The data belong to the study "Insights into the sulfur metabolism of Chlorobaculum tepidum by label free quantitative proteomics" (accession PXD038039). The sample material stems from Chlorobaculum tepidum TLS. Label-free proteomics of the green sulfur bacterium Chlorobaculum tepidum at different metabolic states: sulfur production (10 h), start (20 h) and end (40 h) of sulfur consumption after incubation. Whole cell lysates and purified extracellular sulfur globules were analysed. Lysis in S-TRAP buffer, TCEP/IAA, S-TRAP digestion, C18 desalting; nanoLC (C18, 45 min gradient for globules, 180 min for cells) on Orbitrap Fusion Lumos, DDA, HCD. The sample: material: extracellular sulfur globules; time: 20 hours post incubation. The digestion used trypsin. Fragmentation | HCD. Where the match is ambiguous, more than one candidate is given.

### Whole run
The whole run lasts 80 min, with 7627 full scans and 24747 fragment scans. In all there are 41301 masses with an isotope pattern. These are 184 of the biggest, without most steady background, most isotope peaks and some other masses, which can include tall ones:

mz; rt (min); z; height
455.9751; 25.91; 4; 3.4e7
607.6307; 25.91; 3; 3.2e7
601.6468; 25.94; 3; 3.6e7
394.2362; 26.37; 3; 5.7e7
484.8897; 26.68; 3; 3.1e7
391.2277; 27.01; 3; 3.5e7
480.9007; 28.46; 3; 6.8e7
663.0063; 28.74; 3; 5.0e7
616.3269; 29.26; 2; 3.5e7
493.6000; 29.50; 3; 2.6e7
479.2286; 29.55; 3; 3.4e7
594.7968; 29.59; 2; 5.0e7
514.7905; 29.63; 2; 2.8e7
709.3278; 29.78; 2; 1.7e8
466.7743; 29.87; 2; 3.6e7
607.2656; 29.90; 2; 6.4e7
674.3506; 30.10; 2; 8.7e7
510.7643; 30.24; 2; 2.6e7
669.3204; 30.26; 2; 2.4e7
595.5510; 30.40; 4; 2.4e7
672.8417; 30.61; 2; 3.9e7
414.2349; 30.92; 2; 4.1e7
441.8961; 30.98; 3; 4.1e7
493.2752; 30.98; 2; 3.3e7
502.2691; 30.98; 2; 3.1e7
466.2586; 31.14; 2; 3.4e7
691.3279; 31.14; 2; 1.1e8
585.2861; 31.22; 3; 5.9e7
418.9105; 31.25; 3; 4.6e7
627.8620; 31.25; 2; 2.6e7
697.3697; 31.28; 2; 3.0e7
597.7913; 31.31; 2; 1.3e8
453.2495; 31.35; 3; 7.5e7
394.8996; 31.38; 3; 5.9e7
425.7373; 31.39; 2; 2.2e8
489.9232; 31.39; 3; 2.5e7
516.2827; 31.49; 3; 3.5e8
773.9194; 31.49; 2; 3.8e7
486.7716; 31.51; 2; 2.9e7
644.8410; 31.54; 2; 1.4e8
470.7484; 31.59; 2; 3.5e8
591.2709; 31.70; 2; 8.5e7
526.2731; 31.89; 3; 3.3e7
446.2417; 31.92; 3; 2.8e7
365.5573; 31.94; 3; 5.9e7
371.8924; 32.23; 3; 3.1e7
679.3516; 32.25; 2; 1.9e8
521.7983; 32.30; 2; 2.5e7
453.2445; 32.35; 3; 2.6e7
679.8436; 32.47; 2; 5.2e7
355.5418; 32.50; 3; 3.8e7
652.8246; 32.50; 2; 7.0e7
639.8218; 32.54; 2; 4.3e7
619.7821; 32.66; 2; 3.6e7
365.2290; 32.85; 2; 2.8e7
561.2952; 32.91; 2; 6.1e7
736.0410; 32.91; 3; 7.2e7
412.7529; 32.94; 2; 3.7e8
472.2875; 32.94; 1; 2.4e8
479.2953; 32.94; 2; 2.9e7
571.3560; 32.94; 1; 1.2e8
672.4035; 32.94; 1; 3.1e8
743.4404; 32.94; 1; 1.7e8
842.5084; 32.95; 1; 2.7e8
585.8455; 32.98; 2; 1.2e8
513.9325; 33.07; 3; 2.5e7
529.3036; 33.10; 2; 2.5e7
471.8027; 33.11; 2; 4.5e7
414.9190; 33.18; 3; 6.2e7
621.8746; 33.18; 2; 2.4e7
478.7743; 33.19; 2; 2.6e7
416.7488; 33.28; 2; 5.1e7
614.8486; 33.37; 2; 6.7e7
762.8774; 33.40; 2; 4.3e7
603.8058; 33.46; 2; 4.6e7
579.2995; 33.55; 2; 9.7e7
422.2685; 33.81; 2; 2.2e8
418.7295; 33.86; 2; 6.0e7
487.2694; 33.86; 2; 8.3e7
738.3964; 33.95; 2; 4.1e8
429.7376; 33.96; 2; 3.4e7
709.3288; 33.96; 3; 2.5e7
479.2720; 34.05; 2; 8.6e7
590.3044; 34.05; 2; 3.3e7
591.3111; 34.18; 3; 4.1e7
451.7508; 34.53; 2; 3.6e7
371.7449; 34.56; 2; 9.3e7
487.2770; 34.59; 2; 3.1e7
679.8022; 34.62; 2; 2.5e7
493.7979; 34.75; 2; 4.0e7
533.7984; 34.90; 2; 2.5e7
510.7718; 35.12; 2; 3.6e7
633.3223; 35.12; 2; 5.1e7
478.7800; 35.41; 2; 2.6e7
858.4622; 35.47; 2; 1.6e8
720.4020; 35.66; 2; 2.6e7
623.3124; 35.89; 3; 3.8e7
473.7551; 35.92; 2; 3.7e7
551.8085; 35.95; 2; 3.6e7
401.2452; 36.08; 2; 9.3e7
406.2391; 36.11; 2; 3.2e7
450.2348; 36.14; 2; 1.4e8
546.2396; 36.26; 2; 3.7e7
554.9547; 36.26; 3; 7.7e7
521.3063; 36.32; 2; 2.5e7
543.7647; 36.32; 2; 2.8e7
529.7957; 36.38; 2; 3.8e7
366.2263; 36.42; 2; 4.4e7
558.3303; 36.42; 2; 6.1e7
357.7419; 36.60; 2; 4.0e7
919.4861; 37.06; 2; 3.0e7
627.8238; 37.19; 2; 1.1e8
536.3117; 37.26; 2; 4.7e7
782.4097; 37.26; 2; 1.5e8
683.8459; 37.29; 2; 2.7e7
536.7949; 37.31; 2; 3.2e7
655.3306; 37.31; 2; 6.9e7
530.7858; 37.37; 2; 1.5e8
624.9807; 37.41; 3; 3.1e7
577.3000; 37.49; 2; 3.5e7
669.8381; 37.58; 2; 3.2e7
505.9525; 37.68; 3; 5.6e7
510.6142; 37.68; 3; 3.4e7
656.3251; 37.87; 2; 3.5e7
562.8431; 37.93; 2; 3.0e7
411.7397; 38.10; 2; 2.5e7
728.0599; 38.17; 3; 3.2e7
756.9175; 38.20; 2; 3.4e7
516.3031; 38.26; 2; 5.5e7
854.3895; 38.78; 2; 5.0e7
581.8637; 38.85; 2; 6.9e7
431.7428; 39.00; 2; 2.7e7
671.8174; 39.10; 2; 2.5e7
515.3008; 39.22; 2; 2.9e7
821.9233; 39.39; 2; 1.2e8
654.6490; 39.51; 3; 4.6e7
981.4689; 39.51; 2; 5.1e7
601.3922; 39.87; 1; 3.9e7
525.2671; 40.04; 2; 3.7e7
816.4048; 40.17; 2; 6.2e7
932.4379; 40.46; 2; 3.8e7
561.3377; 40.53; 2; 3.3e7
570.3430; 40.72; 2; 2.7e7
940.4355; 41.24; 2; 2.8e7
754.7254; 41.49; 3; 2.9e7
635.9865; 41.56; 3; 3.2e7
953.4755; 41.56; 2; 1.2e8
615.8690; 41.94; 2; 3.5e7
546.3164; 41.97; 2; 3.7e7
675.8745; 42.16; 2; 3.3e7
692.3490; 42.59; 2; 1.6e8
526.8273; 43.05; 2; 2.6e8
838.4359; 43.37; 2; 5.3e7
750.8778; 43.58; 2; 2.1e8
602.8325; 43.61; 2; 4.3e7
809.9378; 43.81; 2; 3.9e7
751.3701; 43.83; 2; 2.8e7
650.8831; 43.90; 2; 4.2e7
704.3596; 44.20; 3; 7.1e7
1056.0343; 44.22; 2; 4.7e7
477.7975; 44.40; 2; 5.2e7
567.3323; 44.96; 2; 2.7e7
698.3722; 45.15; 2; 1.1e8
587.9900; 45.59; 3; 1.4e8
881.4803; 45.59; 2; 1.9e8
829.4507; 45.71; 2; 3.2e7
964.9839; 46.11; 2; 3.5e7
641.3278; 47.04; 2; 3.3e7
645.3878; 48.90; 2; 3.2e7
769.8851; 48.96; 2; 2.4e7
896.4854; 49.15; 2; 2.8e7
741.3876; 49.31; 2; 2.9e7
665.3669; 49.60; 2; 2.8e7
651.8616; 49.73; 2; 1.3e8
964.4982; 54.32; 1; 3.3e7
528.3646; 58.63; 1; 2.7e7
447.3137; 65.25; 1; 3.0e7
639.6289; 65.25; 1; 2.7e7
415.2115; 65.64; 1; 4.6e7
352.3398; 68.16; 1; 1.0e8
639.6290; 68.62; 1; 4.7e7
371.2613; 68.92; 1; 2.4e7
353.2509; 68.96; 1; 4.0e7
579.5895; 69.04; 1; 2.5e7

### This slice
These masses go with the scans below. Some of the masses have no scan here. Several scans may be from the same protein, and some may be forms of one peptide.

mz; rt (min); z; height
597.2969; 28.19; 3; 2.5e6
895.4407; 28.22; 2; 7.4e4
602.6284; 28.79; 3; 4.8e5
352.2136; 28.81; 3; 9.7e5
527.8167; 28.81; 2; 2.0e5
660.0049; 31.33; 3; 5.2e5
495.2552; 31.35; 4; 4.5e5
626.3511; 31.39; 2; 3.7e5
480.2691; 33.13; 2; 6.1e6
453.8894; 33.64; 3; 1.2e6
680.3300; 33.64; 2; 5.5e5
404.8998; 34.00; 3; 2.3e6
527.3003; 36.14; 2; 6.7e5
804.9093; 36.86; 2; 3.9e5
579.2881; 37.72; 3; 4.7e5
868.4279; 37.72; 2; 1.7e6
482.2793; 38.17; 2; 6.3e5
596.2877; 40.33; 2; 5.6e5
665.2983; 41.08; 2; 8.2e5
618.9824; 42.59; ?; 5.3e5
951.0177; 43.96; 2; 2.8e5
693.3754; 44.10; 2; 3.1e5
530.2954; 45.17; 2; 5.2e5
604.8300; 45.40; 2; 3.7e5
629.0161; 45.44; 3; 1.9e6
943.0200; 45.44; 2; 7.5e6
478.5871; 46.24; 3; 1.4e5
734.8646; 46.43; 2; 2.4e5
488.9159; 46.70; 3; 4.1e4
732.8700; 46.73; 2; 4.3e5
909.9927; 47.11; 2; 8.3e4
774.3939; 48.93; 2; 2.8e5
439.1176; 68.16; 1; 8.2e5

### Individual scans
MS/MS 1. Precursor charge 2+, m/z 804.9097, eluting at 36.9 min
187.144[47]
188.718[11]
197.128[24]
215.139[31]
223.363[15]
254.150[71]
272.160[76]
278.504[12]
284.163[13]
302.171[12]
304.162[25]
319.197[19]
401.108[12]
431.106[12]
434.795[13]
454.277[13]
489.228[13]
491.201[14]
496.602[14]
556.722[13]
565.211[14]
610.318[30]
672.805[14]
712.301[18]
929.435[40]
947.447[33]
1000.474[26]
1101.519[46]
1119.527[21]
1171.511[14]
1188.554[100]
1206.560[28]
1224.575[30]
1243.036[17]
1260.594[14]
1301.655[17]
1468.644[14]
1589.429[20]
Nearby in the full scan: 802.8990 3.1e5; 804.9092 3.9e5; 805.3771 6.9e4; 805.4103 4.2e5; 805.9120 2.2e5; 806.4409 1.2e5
Fragment annotation: none made
Proposed sequence: none found

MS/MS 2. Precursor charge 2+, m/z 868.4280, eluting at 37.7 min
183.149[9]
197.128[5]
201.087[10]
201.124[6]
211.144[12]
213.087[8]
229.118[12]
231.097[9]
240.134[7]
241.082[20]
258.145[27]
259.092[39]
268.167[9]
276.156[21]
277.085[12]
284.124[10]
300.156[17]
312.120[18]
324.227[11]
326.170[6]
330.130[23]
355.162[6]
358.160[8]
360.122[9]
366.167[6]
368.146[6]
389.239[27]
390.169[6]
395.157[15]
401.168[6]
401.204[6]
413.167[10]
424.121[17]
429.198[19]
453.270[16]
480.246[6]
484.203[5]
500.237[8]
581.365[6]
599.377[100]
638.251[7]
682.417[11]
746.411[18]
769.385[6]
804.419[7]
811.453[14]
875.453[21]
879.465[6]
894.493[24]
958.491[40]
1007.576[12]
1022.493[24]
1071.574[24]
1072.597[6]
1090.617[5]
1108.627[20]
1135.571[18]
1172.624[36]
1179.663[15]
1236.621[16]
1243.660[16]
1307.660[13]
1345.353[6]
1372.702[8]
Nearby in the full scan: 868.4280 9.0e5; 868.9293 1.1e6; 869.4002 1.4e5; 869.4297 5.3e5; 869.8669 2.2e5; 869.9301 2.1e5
Fragment annotation: 276.156: y2, 389.239: y3, 599.377: y5, 746.411: y6, 875.453: y7, 1022.493: y8, 1135.571: y9, 1236.621: y10, 1307.660: y11, 300.156: b3, 429.198: b4, 500.237: b5, 258.145: y2-H2O, 581.365: y5-H2O, 682.417: y6-CH4SO, 811.453: y7-CH4SO, 958.491: y8-CH4SO, 1071.574: y9-CH4SO, 1172.624: y10-CH4SO, 1243.660: y11-CH4SO, 1372.702: y12-CH4SO, 401.204: a4, 312.120: int. EEA-H2O, 324.227: int. PLL, 330.130: int. EEA, 358.160: int. VEE, 390.169: int. LM[+15.9949]E, 424.121: int. M[+15.9949]EM[+15.9949], 453.270: int. PLLE
Proposed sequence: AVEEATLM[+15.9949]EM[+15.9949]PLLEK (99%)
Source protein: MotA/TolQ/ExbB proton channel family protein (CT1586, Q8KC40)

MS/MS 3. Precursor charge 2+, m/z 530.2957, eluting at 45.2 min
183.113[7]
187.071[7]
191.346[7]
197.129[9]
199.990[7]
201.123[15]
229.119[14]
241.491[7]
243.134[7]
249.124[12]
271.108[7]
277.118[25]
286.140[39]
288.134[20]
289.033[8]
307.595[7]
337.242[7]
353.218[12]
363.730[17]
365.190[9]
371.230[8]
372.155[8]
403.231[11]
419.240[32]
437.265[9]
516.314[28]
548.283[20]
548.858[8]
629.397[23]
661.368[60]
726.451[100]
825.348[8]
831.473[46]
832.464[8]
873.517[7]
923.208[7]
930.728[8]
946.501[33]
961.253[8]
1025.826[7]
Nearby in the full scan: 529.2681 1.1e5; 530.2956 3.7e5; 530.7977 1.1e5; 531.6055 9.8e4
Fragment annotation: 419.240: y3, 548.283: y4, 661.368: y5, 831.473: y7, 946.501: y8, 229.119: b2, 286.140: b3, 201.123: a2
Proposed sequence: LDGLLEPFR (99%)
Source protein: DNA recombination protein RmuC (CT1149, Q8KDA5)

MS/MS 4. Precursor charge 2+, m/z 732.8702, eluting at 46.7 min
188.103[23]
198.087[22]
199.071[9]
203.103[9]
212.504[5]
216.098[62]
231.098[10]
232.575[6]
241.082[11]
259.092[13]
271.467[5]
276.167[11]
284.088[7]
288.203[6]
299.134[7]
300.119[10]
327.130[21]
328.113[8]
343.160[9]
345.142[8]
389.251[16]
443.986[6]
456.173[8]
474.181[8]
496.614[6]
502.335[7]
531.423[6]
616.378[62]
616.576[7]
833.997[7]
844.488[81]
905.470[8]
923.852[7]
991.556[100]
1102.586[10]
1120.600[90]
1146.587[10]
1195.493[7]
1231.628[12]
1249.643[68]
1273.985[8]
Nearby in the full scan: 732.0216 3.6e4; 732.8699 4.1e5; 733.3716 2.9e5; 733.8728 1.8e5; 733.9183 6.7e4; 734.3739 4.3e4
Fragment annotation: 276.167: y2, 389.251: y3, 502.335: y4, 616.378: y5, 844.488: y7, 991.556: y8, 1120.600: y9, 1249.643: y10, 216.098: b2, 345.142: b3, 474.181: b4, 1102.586: y9-H2O, 1231.628: y10-H2O, 198.087: b2-H2O, 199.071: b2-NH3, 327.130: b3-H2O, 328.113: b3-NH3, 456.173: b4-H2O, 188.103: a2, 203.103: int. TE-CO, 231.098: int. TE, 241.082: int. EE-H2O, 259.092: int. EE, 343.160: int. IDN
Proposed sequence: NTEEFIDNILTR (99%)
Source protein: Protein translocase subunit SecY (secY, Q8KAJ1)

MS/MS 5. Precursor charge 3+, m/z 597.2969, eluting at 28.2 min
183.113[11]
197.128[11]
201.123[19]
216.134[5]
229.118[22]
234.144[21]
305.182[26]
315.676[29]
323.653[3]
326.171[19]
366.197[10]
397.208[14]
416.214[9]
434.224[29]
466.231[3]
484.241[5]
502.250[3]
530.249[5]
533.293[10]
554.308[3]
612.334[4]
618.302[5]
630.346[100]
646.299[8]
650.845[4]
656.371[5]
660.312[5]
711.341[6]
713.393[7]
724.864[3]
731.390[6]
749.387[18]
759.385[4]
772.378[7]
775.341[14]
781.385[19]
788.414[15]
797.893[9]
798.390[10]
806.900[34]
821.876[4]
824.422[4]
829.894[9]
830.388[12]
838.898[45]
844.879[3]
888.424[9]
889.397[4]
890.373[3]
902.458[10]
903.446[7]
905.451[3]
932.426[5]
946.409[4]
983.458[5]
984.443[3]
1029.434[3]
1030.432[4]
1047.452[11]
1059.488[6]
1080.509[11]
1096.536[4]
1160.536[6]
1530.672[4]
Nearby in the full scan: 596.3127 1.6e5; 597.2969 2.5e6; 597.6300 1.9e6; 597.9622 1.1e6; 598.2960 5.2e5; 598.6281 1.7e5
Fragment annotation: 234.144: y2, 305.182: y3, 434.224: y4, 533.293: y5, 630.346: y6, 315.676: y6^2, 731.390: y7, 366.197: y7^2, 788.414: y8, 902.458: y9, 650.845: y12^2, 781.385: y14^2, 838.898: y15^2, 229.118: b2, 646.299: b5, 323.653: b5^2, 759.385: b6, 888.424: b7, 1059.488: b9, 530.249: b9^2, 1160.536: b10, 216.134: y2-H2O, 416.214: y4-H2O, 612.334: y6-H2O, 749.387: y14-CH4SO^2, 772.378: y14-H2O^2, 806.900: y15-CH4SO^2, 829.894: y15-H2O^2, 830.388: y15-NH3^2, 824.422: b7-CH4SO, 1096.536: b10-CH4SO, 201.123: a2, 618.302: a5, 197.128: int. PV, 326.171: int. PVE, 397.208: int. PVEA, 484.241: int. PVEAS
Proposed sequence: IDNM[+15.9949]RLENGTPVEASK (99%)
Source protein: Sulfur oxidation protein SoxB (soxB, Q8KDM5)

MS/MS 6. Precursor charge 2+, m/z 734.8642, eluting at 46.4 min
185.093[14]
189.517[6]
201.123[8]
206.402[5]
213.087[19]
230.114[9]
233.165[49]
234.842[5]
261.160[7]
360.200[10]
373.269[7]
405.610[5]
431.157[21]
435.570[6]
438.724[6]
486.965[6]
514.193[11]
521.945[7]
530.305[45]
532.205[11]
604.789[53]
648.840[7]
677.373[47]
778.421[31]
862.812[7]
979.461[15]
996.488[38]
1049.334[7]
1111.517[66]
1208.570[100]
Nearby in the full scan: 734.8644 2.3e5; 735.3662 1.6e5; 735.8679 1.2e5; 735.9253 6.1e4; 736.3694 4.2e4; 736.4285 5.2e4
Fragment annotation: 360.200: y3, 530.305: y5, 677.373: y6, 778.421: y7, 996.488: y8, 1111.517: y9, 1208.570: y10, 604.789: y10^2, 261.160: b2, 979.461: y8-NH3, 233.165: a2, 185.093: int. PD-CO, 213.087: int. PD, 431.157: int. PDW[+31.9898], 532.205: int. PDW[+31.9898]T
Proposed sequence: FIPDW[+31.9898]TFGINAR (90%)
Source protein: Sulfur oxidation protein SoxB (soxB, Q8KDM5)

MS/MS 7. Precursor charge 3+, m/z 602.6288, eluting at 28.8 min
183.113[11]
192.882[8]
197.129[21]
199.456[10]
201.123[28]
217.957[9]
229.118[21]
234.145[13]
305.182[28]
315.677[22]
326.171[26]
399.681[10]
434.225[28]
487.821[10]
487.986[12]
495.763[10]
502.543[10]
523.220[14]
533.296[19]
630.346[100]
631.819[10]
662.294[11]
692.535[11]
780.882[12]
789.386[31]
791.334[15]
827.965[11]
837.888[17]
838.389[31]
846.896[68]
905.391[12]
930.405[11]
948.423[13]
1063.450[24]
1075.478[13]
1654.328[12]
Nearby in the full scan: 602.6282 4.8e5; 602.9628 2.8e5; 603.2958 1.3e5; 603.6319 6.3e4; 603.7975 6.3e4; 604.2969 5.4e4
Relative to scan 5, the neutral mass is about 16.00 Da heavier. Shared peaks include scan 5's b2, y2, y3, y4, y5, y6 and y6^2. Moved by the same mass, divided by the ion's charge: scan 5's b5 to 662.294, b9 to 1075.478, y14^2 to 789.386, y15^2 to 846.896.
Fragment annotation: 234.145: y2, 305.182: y3, 434.225: y4, 533.296: y5, 630.346: y6, 315.677: y6^2, 789.386: y14^2, 846.896: y15^2, 229.118: b2, 662.294: b5, 1075.478: b9, 837.888: y15-H2O^2, 838.389: y15-NH3^2, 201.123: a2, 197.129: int. PV, 326.171: int. PVE
Proposed sequence: IDNM[+31.9898]RLENGTPVEASK (85%); something unlisted (15%)
Source protein: Sulfur oxidation protein SoxB (soxB, Q8KDM5)

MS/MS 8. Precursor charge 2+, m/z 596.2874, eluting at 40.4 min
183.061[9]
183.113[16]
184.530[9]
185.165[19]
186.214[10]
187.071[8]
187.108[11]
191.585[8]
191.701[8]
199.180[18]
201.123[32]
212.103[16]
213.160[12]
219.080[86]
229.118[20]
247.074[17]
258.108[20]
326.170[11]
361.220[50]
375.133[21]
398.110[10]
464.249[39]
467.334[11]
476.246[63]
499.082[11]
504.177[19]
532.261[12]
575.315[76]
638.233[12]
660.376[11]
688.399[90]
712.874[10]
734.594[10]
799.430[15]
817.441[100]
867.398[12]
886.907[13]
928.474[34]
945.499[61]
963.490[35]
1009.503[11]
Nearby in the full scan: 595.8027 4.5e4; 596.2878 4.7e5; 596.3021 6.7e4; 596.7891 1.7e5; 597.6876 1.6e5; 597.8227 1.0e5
Fragment annotation: 361.220: y3, 476.246: y4, 575.315: y5, 688.399: y6, 817.441: y7, 945.499: y8, 247.074: b2, 375.133: b3, 504.177: b4, 799.430: y7-H2O, 928.474: y8-NH3, 464.249: y8-H2O^2, 219.080: a2, 185.165: int. LV-CO, 187.108: int. SV, 213.160: int. LV, 258.108: int. QE
Proposed sequence: DMQELVDSVR (99%)
Source protein: Sulfur oxidation protein SoxB (soxB, Q8KDM5)

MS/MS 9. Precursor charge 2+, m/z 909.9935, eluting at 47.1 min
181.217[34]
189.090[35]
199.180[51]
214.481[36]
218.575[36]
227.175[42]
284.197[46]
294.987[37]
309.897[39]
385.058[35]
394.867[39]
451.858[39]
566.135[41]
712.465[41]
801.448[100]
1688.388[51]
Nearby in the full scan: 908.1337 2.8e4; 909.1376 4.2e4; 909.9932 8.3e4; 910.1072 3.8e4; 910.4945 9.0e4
Fragment annotation: 801.448: y8, 227.175: b2, 284.197: b3, 199.180: a2
Proposed sequence: ILGFAGAAGM[+15.9949]LPNLASATK (60%); something unlisted (40%)
Source protein: Sulfur oxidation protein SoxB (soxB, Q8KDM5), if the peptide is right

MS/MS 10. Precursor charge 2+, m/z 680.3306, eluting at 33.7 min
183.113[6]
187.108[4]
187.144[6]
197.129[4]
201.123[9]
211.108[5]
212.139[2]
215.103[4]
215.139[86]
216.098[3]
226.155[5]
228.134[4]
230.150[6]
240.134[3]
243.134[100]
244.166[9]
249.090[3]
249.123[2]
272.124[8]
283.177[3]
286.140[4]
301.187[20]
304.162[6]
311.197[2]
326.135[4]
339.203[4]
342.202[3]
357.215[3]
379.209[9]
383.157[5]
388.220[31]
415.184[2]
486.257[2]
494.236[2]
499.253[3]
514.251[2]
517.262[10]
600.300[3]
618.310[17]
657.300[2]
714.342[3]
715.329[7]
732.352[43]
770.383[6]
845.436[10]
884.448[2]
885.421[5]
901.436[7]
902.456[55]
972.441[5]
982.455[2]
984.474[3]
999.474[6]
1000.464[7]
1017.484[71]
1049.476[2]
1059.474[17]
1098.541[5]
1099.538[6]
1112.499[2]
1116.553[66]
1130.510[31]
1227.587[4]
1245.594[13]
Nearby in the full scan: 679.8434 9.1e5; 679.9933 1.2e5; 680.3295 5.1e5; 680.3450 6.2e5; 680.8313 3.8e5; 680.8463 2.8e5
Fragment annotation: 379.209: y3, 494.236: y4, 657.300: y5, 770.383: y6, 972.441: y8, 1059.474: y9, 1130.510: y10, 230.150: b2, 301.187: b3, 388.220: b4, 1112.499: y10-H2O, 212.139: b2-H2O, 283.177: b3-H2O
Proposed sequence: TKASSDLYDFGR (99%)
Source protein: Sulfur oxidation protein SoxB (soxB, Q8KDM5)

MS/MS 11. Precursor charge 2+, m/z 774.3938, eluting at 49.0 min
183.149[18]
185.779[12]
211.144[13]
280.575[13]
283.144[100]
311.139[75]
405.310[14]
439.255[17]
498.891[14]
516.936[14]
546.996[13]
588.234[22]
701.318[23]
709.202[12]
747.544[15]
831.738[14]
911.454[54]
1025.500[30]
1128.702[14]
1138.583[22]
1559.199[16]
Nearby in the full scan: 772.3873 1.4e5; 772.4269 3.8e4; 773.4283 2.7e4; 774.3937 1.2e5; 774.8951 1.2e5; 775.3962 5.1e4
Fragment annotation: 588.234: y4, 701.318: y5, 911.454: y7, 1025.500: y8, 1138.583: y9, 311.139: b2, 283.144: a2, 183.149: int. PI-CO, 211.144: int. PI, 439.255: int. PIID
Proposed sequence: FYVLNPIIDYM[+31.9898]K (85%); something unlisted (15%)
Source protein: Cytochrome bc complex cytochrome b subunit (petB, Q9F721)

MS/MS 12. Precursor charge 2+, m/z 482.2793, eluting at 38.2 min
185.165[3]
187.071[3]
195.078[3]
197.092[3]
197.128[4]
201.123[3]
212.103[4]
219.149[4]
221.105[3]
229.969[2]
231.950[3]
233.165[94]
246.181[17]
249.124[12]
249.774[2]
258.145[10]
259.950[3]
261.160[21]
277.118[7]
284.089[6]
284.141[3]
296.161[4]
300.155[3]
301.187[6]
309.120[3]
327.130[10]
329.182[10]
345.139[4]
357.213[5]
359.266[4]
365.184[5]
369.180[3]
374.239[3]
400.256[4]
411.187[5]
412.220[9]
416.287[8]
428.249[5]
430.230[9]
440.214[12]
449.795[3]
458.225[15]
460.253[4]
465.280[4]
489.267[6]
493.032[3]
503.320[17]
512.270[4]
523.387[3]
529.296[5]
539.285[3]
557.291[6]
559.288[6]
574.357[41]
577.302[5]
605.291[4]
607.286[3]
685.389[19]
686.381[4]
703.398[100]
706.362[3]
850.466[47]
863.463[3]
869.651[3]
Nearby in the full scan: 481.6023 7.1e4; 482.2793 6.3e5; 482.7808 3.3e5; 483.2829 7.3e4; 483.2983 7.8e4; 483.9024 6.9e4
Fragment annotation: 246.181: y2, 359.266: y3, 416.287: y4, 503.320: y5, 574.357: y6, 703.398: y7, 850.466: y8, 261.160: b2, 605.291: b6, 685.389: y7-H2O, 233.165: a2, 577.302: a6, 249.124: int. FE-CO, 258.145: int. SGL, 277.118: int. FE, 329.182: int. ASGL, 345.139: int. EASG, 357.213: int. SGLV
Proposed sequence: LFEASGLVK (99%)
Source protein: DNA recombination protein RmuC (CT1149, Q8KDA5)

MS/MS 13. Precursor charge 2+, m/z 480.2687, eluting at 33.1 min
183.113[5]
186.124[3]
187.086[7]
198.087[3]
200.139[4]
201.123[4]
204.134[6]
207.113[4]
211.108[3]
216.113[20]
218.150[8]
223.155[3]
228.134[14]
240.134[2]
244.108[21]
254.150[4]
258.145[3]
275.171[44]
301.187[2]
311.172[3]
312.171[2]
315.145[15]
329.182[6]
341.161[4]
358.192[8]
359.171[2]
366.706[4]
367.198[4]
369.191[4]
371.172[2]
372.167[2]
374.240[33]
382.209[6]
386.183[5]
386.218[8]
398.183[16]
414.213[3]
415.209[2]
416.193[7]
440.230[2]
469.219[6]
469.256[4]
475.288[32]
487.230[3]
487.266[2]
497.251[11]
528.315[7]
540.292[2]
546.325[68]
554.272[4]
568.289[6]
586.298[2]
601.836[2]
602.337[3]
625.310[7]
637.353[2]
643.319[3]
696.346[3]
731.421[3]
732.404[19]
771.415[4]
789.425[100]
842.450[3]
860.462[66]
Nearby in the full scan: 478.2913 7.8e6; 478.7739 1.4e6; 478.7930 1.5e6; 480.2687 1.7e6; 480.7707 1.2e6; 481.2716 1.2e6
Fragment annotation: 218.150: y2, 275.171: y3, 374.240: y4, 475.288: y5, 546.325: y6, 732.404: y7, 366.706: y7^2, 789.425: y8, 860.462: y9, 228.134: b3, 414.213: b4, 586.298: b6, 201.123: y2-NH3, 258.145: y3-NH3, 528.315: y6-H2O, 358.192: y7-NH3^2, 771.415: y8-H2O, 842.450: y9-H2O, 568.289: b6-H2O, 200.139: a3, 386.218: a4, 216.113: int. GW-CO, 244.108: int. GW, 315.145: int. AGW, 329.182: int. ATVG, 341.161: int. WAT-H2O, 359.171: int. WAT, 386.183: int. AGWA, 416.193: int. GWAT
Proposed sequence: VAGWATVGAK (99%)
Source protein: Sulfur oxidation protein SoxB (soxB, Q8KDM5)

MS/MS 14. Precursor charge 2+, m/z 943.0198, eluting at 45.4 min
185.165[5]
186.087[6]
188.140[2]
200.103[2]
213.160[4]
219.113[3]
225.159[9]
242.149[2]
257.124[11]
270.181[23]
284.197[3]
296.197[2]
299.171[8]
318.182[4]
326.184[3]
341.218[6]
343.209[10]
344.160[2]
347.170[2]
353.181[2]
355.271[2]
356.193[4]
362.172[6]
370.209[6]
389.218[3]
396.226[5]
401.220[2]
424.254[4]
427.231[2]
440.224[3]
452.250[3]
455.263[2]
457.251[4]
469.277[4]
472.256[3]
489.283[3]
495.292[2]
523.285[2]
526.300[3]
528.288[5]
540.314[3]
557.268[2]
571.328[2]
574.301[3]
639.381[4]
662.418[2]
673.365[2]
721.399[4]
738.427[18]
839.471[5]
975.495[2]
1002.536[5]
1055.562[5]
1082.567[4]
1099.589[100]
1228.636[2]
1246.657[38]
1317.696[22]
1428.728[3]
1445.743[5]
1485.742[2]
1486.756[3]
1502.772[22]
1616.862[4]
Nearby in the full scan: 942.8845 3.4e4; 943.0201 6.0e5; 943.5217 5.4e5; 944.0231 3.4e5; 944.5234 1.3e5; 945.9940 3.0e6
Fragment annotation: 343.209: y3, 457.251: y4, 528.288: y5, 738.427: y7, 839.471: y8, 1002.536: y9, 1099.589: y10, 1246.657: y11, 1317.696: y12, 1445.743: y13, 1502.772: y14, 270.181: b3, 639.381: b7, 326.184: y3-NH3, 440.224: y4-NH3, 721.399: y7-NH3, 1082.567: y10-NH3, 1228.636: y11-H2O, 1428.728: y13-NH3, 1485.742: y14-NH3, 185.165: int. VI-CO, 186.087: int. GQ, 200.103: int. QA, 213.160: int. VI, 219.113: int. AF, 257.124: int. GQA, 284.197: int. AVI, 299.171: int. IGQ, 341.218: int. AVIG, 344.160: int. PYT-H2O, 347.170: int. QAF, 362.172: int. PYT, 370.209: int. IGQA, 396.226: int. PIAN, 1486.756: y14-NH3 M+1
Proposed sequence: VAVIGQAFPYTPIANPAR (99%)
Source protein: Sulfur oxidation protein SoxB (soxB, Q8KDM5)

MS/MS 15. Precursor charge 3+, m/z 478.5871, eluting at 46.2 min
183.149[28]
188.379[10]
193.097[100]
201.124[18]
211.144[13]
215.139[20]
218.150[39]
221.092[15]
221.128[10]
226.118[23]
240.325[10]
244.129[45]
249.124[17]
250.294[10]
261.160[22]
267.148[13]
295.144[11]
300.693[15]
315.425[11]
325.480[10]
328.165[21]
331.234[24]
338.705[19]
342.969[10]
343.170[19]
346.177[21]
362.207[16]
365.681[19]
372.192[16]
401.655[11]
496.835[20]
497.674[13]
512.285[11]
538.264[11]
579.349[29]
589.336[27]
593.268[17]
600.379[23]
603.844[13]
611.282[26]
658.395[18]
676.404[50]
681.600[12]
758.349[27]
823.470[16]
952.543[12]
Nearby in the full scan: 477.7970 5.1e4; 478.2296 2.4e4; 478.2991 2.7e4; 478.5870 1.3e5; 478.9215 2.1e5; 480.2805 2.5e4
Fragment annotation: 218.150: y2, 331.234: y3, 579.349: y5, 676.404: y6, 338.705: y6^2, 823.470: y7, 221.092: b2, 611.282: b5, 758.349: b6, 201.124: y2-NH3, 658.395: y6-H2O, 593.268: b5-H2O, 193.097: a2, 221.128: int. TF-CO, 244.129: int. DK, 249.124: int. TF, 261.160: int. FL, 267.148: int. FF-CO, 295.144: int. FF, 328.165: int. FPT-H2O, 346.177: int. FPT, 362.207: int. TFL, 538.264: int. DKFF
Proposed sequence: GYDKFFPTFLAK (99%)
Source protein: Cytochrome bc complex cytochrome b subunit (petB, Q9F721)

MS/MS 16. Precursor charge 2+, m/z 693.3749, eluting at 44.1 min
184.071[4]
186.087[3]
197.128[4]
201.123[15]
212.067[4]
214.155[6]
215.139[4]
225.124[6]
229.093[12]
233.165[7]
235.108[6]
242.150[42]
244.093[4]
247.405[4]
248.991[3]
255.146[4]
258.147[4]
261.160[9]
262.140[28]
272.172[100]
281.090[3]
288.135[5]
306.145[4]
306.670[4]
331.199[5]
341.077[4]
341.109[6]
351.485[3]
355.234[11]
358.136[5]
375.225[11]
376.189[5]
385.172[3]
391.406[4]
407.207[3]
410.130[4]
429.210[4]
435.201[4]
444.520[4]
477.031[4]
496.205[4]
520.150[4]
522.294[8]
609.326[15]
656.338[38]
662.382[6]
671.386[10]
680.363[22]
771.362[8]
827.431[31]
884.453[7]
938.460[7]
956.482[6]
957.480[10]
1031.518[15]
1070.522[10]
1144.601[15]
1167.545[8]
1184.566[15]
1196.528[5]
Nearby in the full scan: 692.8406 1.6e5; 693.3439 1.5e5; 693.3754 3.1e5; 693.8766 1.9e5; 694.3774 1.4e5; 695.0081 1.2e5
Fragment annotation: 272.172: y2, 656.338: y6, 771.362: y7, 884.453: y8, 1031.518: y9, 1144.601: y10, 242.150: b2, 355.234: b3, 255.146: y2-NH3, 225.124: b2-NH3, 214.155: a2, 233.165: int. IF-CO, 261.160: int. IF, 376.189: int. FLD, 385.172: int. DPTA
Proposed sequence: IQIFLDPTADPR (99%)
Source protein: Peptidoglycan glycosyltransferase RodA (rodA, Q8KFN2)
Further peaks fit a co-eluting peptide: SLNNQFASFIDK (2+), giving 201.123: b2, 262.140: y2, 375.225: y3, 429.210: b4, 522.294: y4, 609.326: y5, 680.363: y6, 827.431: y7

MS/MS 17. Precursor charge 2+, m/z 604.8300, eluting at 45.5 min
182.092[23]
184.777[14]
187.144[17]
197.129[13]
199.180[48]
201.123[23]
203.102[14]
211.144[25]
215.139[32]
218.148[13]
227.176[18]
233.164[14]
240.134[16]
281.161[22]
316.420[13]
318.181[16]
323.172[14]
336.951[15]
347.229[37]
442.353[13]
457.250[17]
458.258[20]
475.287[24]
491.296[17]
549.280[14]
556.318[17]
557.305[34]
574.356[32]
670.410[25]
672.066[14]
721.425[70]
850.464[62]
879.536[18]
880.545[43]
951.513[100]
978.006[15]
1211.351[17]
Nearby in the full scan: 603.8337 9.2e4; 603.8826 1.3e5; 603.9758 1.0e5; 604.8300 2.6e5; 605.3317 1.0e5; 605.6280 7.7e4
Fragment annotation: 347.229: y3, 475.287: y4, 574.356: y5, 721.425: y6, 850.464: y7, 951.513: y8, 458.258: y4-NH3, 240.134: b3-H2O
Proposed sequence: GSITEFVQSLK (99%)
Source protein: MotA/TolQ/ExbB proton channel family protein (CT1586, Q8KC40)

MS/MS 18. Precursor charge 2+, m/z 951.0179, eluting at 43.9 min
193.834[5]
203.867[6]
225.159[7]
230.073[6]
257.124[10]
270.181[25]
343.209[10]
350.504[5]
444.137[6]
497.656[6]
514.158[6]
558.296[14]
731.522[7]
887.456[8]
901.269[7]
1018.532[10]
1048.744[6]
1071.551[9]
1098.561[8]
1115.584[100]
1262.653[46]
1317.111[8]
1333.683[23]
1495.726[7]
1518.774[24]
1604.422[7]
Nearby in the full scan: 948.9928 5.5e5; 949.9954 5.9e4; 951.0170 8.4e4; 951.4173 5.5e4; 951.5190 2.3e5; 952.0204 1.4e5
Fragment annotation: 343.209: y3, 1018.532: y9, 1115.584: y10, 558.296: y10^2, 1262.653: y11, 1333.683: y12, 1518.774: y14, 270.181: b3, 1098.561: y10-NH3, 257.124: int. GQA
Proposed sequence: VAVIGQAFPYTP[+15.9949]IANPAR (30%); something unlisted (70%)
Source protein: Sulfur oxidation protein SoxB (soxB, Q8KDM5), if the peptide is right

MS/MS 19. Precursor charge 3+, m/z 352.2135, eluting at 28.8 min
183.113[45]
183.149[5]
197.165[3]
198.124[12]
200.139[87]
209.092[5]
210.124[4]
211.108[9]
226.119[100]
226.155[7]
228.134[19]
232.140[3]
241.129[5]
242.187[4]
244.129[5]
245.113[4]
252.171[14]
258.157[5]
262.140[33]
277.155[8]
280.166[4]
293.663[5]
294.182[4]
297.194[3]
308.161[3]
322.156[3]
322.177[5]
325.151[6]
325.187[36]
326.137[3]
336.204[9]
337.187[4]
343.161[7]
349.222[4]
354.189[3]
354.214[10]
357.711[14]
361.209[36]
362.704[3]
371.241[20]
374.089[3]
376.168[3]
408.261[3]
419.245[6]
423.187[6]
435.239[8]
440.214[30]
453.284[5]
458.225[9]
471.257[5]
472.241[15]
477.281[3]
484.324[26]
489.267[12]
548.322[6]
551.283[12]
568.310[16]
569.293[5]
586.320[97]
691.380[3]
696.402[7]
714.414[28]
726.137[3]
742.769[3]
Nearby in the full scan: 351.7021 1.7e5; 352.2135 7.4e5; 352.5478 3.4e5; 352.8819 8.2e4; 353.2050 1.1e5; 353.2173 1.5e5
Fragment annotation: 262.140: y2, 361.209: y3, 489.267: y4, 586.320: y5, 293.663: y5^2, 714.414: y6, 357.711: y6^2, 228.134: b2, 244.129: y2-H2O, 245.113: y2-NH3, 471.257: y4-H2O, 472.241: y4-NH3, 568.310: y5-H2O, 569.293: y5-NH3, 696.402: y6-H2O, 210.124: b2-H2O, 211.108: b2-NH3, 226.155: b4-H2O^2, 200.139: a2, 198.124: int. PQ-CO, 226.119: int. PQ, 242.187: int. IK, 325.187: int. PQV, 343.161: int. QVD, 354.214: int. KPQ, 440.214: int. PQVD, 453.284: int. NIKP
Proposed sequence: INIKPQVDK (99%)
Source protein: Adenosylhomocysteinase (ahcY, Q8KEG8)

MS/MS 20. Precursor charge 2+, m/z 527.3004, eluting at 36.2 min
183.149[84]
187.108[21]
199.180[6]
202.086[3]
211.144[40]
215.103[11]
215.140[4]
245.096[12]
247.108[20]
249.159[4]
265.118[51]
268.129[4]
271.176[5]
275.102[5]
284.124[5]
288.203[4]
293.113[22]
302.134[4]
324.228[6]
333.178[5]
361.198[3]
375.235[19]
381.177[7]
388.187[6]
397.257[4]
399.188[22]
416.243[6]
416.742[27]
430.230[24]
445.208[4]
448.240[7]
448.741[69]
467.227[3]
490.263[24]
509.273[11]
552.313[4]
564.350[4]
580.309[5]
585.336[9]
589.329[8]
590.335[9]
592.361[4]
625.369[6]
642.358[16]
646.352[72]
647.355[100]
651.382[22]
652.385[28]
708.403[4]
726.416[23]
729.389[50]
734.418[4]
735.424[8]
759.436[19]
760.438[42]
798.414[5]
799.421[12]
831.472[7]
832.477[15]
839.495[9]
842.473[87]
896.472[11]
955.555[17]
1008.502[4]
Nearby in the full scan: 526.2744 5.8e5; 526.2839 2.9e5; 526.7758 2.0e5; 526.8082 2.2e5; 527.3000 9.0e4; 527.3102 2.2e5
Fragment annotation: 397.257: y3, 625.369: y5, 726.416: y6, 839.495: y7, 215.103: b2, 708.403: y6-H2O, 187.108: a2
Proposed sequence: DVITLDHIK (90%)
Source protein: Adenosylhomocysteinase (ahcY, Q8KEG8)
Further peaks fit a co-eluting peptide: EYIGVDSLR (2+), giving 288.203: y2, 293.113: b2, 375.235: y3, 490.263: y4, 589.329: y5, 646.352: y6, 759.436: y7

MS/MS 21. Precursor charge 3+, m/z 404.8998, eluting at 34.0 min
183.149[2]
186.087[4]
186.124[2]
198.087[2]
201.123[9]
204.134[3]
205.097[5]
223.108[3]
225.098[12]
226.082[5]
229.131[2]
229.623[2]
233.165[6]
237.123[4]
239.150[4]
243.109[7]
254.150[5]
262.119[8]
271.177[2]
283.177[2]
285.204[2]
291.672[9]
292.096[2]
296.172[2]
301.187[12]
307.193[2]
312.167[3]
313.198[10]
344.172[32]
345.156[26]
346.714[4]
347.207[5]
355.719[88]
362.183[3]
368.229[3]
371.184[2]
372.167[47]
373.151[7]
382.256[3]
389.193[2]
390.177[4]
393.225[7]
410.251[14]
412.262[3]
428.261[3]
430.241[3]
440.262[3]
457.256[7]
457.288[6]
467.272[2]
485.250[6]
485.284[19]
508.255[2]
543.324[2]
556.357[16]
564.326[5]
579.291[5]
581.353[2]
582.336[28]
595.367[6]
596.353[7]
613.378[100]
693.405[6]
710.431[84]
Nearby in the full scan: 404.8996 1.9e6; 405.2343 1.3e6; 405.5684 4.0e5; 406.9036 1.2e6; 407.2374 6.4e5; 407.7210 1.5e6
Fragment annotation: 204.134: y2, 301.187: y3, 457.288: y4, 556.357: y5, 613.378: y6, 307.193: y6^2, 710.431: y7, 355.719: y7^2, 412.262: y8^2, 186.087: b2, 243.109: b3, 390.177: b4, 186.124: y2-H2O, 283.177: y3-H2O, 440.262: y4-NH3, 596.353: y6-NH3, 693.405: y7-NH3, 347.207: y7-NH3^2, 225.098: b3-H2O, 226.082: b3-NH3, 372.167: b4-H2O, 373.151: b4-NH3, 485.250: b5-H2O, 362.183: a4, 205.097: int. GF, 254.150: int. PGV, 262.119: int. GGF, 313.198: int. GVR, 410.251: int. PGVR, 564.326: int. PGVRPG
Proposed sequence: QGGFIPGVRPGK (99%)
Source protein: Protein translocase subunit SecY (secY, Q8KAJ1)

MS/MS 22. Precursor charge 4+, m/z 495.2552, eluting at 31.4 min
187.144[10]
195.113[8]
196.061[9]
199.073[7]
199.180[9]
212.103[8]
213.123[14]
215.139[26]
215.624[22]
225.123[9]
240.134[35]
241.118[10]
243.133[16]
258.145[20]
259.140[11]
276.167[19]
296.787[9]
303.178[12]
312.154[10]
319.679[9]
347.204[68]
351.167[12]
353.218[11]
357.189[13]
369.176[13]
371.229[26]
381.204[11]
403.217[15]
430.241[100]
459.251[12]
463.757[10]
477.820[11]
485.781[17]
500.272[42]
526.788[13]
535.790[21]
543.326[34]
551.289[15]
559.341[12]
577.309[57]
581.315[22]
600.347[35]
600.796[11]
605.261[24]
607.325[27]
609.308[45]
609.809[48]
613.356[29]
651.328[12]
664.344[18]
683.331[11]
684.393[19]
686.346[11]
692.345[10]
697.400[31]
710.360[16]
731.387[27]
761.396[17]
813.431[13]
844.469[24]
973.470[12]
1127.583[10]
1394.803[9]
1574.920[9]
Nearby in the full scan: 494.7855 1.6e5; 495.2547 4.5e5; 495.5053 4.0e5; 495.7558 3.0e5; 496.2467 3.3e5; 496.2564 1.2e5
Fragment annotation: 276.167: y2, 347.204: y3, 607.325: y5, 664.344: y6, 761.396: y7, 381.204: y7^2, 683.331: y12^2, 258.145: b2, 371.229: b3, 500.272: b4, 613.356: b5, 684.393: b6, 813.431: b7, 535.790: b9^2, 609.308: b10^2, 686.346: b12^2, 259.140: y2-NH3, 430.241: y4-CH4SO, 543.326: y5-CH4SO, 600.347: y6-CH4SO, 697.400: y7-CH4SO, 651.328: y12-CH4SO^2, 240.134: b2-H2O, 241.118: b2-NH3, 353.218: b3-H2O, 526.788: b9-H2O^2, 600.796: b10-NH3^2, 609.809: b10^2 M+1
Proposed sequence: KEIEIAEKEM[+15.9949]PGLM[+15.9949]ATR (99%)
Source protein: Adenosylhomocysteinase (ahcY, Q8KEG8)

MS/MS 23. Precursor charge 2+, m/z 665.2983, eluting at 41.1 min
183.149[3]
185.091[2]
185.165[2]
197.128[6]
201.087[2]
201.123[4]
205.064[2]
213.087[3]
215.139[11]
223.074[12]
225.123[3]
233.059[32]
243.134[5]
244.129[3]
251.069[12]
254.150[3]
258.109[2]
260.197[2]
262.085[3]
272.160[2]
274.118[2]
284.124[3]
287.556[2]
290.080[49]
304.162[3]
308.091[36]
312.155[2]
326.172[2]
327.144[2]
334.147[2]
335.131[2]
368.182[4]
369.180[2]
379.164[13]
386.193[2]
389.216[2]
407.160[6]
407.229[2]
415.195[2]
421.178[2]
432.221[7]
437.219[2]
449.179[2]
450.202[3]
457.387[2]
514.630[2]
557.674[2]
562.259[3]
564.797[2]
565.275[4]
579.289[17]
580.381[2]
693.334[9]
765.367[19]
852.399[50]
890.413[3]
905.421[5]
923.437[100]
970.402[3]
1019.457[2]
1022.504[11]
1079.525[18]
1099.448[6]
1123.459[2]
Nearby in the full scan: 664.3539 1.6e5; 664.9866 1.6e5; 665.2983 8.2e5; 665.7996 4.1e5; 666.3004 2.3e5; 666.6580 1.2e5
Fragment annotation: 304.162: y2, 432.221: y3, 579.289: y4, 765.367: y5, 852.399: y6, 923.437: y7, 1022.504: y8, 1079.525: y9, 251.069: b2, 308.091: b3, 407.160: b4, 415.195: y3-NH3, 562.259: y4-NH3, 905.421: y7-H2O, 233.059: b2-H2O, 290.080: b3-H2O, 223.074: a2, 379.164: a4, 244.129: int. SGV, 258.109: int. QE, 274.118: int. SW
Proposed sequence: M[+31.9898]SGVASWFQER (90%)
Source protein: Cytochrome bc complex cytochrome b subunit (petB, Q9F721)

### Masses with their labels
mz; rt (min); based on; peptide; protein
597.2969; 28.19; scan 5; IDNM[+15.9949]RLENGTPVEASK; soxB
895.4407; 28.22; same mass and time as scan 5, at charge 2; IDNM[+15.9949]RLENGTPVEASK; soxB
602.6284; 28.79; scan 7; IDNM[+31.9898]RLENGTPVEASK; soxB
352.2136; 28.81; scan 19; INIKPQVDK; ahcY
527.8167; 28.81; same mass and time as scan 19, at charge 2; INIKPQVDK; ahcY
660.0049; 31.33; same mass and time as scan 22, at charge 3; KEIEIAEKEM[+15.9949]PGLM[+15.9949]ATR; ahcY
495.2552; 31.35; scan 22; KEIEIAEKEM[+15.9949]PGLM[+15.9949]ATR; ahcY
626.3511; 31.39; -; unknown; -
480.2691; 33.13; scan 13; VAGWATVGAK; soxB
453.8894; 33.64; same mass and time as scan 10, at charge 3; TKASSDLYDFGR; soxB
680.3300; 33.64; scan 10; TKASSDLYDFGR; soxB
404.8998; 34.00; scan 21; QGGFIPGVRPGK; secY
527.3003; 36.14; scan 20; DVITLDHIK; ahcY
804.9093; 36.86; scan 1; unknown; -
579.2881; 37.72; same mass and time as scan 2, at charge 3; AVEEATLM[+15.9949]EM[+15.9949]PLLEK; MotA/TolQ/ExbB proton channel family protein (Q8KC40)
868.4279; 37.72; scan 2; AVEEATLM[+15.9949]EM[+15.9949]PLLEK; MotA/TolQ/ExbB proton channel family protein (Q8KC40)
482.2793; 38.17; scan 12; LFEASGLVK; DNA recombination protein RmuC (Q8KDA5)
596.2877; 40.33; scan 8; DMQELVDSVR; soxB
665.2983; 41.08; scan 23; M[+31.9898]SGVASWFQER; petB
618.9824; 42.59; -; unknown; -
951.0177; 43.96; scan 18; VAVIGQAFPYTP[+15.9949]IANPAR (only a guess); soxB, if the peptide is right
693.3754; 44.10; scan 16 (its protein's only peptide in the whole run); IQIFLDPTADPR; rodA (rests on one peptide)
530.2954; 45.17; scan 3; LDGLLEPFR; DNA recombination protein RmuC (Q8KDA5)
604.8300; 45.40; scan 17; GSITEFVQSLK; MotA/TolQ/ExbB proton channel family protein (Q8KC40)
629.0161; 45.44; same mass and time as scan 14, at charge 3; VAVIGQAFPYTPIANPAR; soxB
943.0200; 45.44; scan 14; VAVIGQAFPYTPIANPAR; soxB
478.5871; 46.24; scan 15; GYDKFFPTFLAK; petB
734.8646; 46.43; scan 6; FIPDW[+31.9898]TFGINAR; soxB
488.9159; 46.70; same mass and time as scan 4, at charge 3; NTEEFIDNILTR; secY
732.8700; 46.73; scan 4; NTEEFIDNILTR; secY
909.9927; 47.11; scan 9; ILGFAGAAGM[+15.9949]LPNLASATK (uncertain); soxB, if the peptide is right
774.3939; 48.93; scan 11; FYVLNPIIDYM[+31.9898]K; petB
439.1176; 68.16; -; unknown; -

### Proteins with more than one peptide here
- Scans 2 and 17: 2 peptides of MotA/TolQ/ExbB proton channel family protein (CT1586, Q8KC40). These scans cover residues 72-82 and 136-150 of its 247 residues.
- Scans 3 and 12: 2 peptides of DNA recombination protein RmuC (CT1149, Q8KDA5). These scans cover residues 119-127 and 194-202 of its 429 residues.
- Scans 4 and 21: 2 peptides of Protein translocase subunit SecY (secY, Q8KAJ1). These scans cover residues 344-367 of its 441 residues.
- Scans 5, 6, 7, 8, 10, 13 and 14: 6 peptides of Sulfur oxidation protein SoxB (soxB, Q8KDM5). These scans cover residues 60-71, 268-307, 546-561 and 565-574 of its 616 residues. Scans 9 and 18 may belong here too.
- Scans 11, 15 and 23: 3 peptides of Cytochrome bc complex cytochrome b subunit (petB, Q9F721). These scans cover residues 72-94 and 297-308 of its 428 residues.
- Scans 19, 20 and 22: 3 peptides of Adenosylhomocysteinase (ahcY, Q8KEG8). These scans cover residues 23-39, 320-328 and 360-368 of its 471 residues.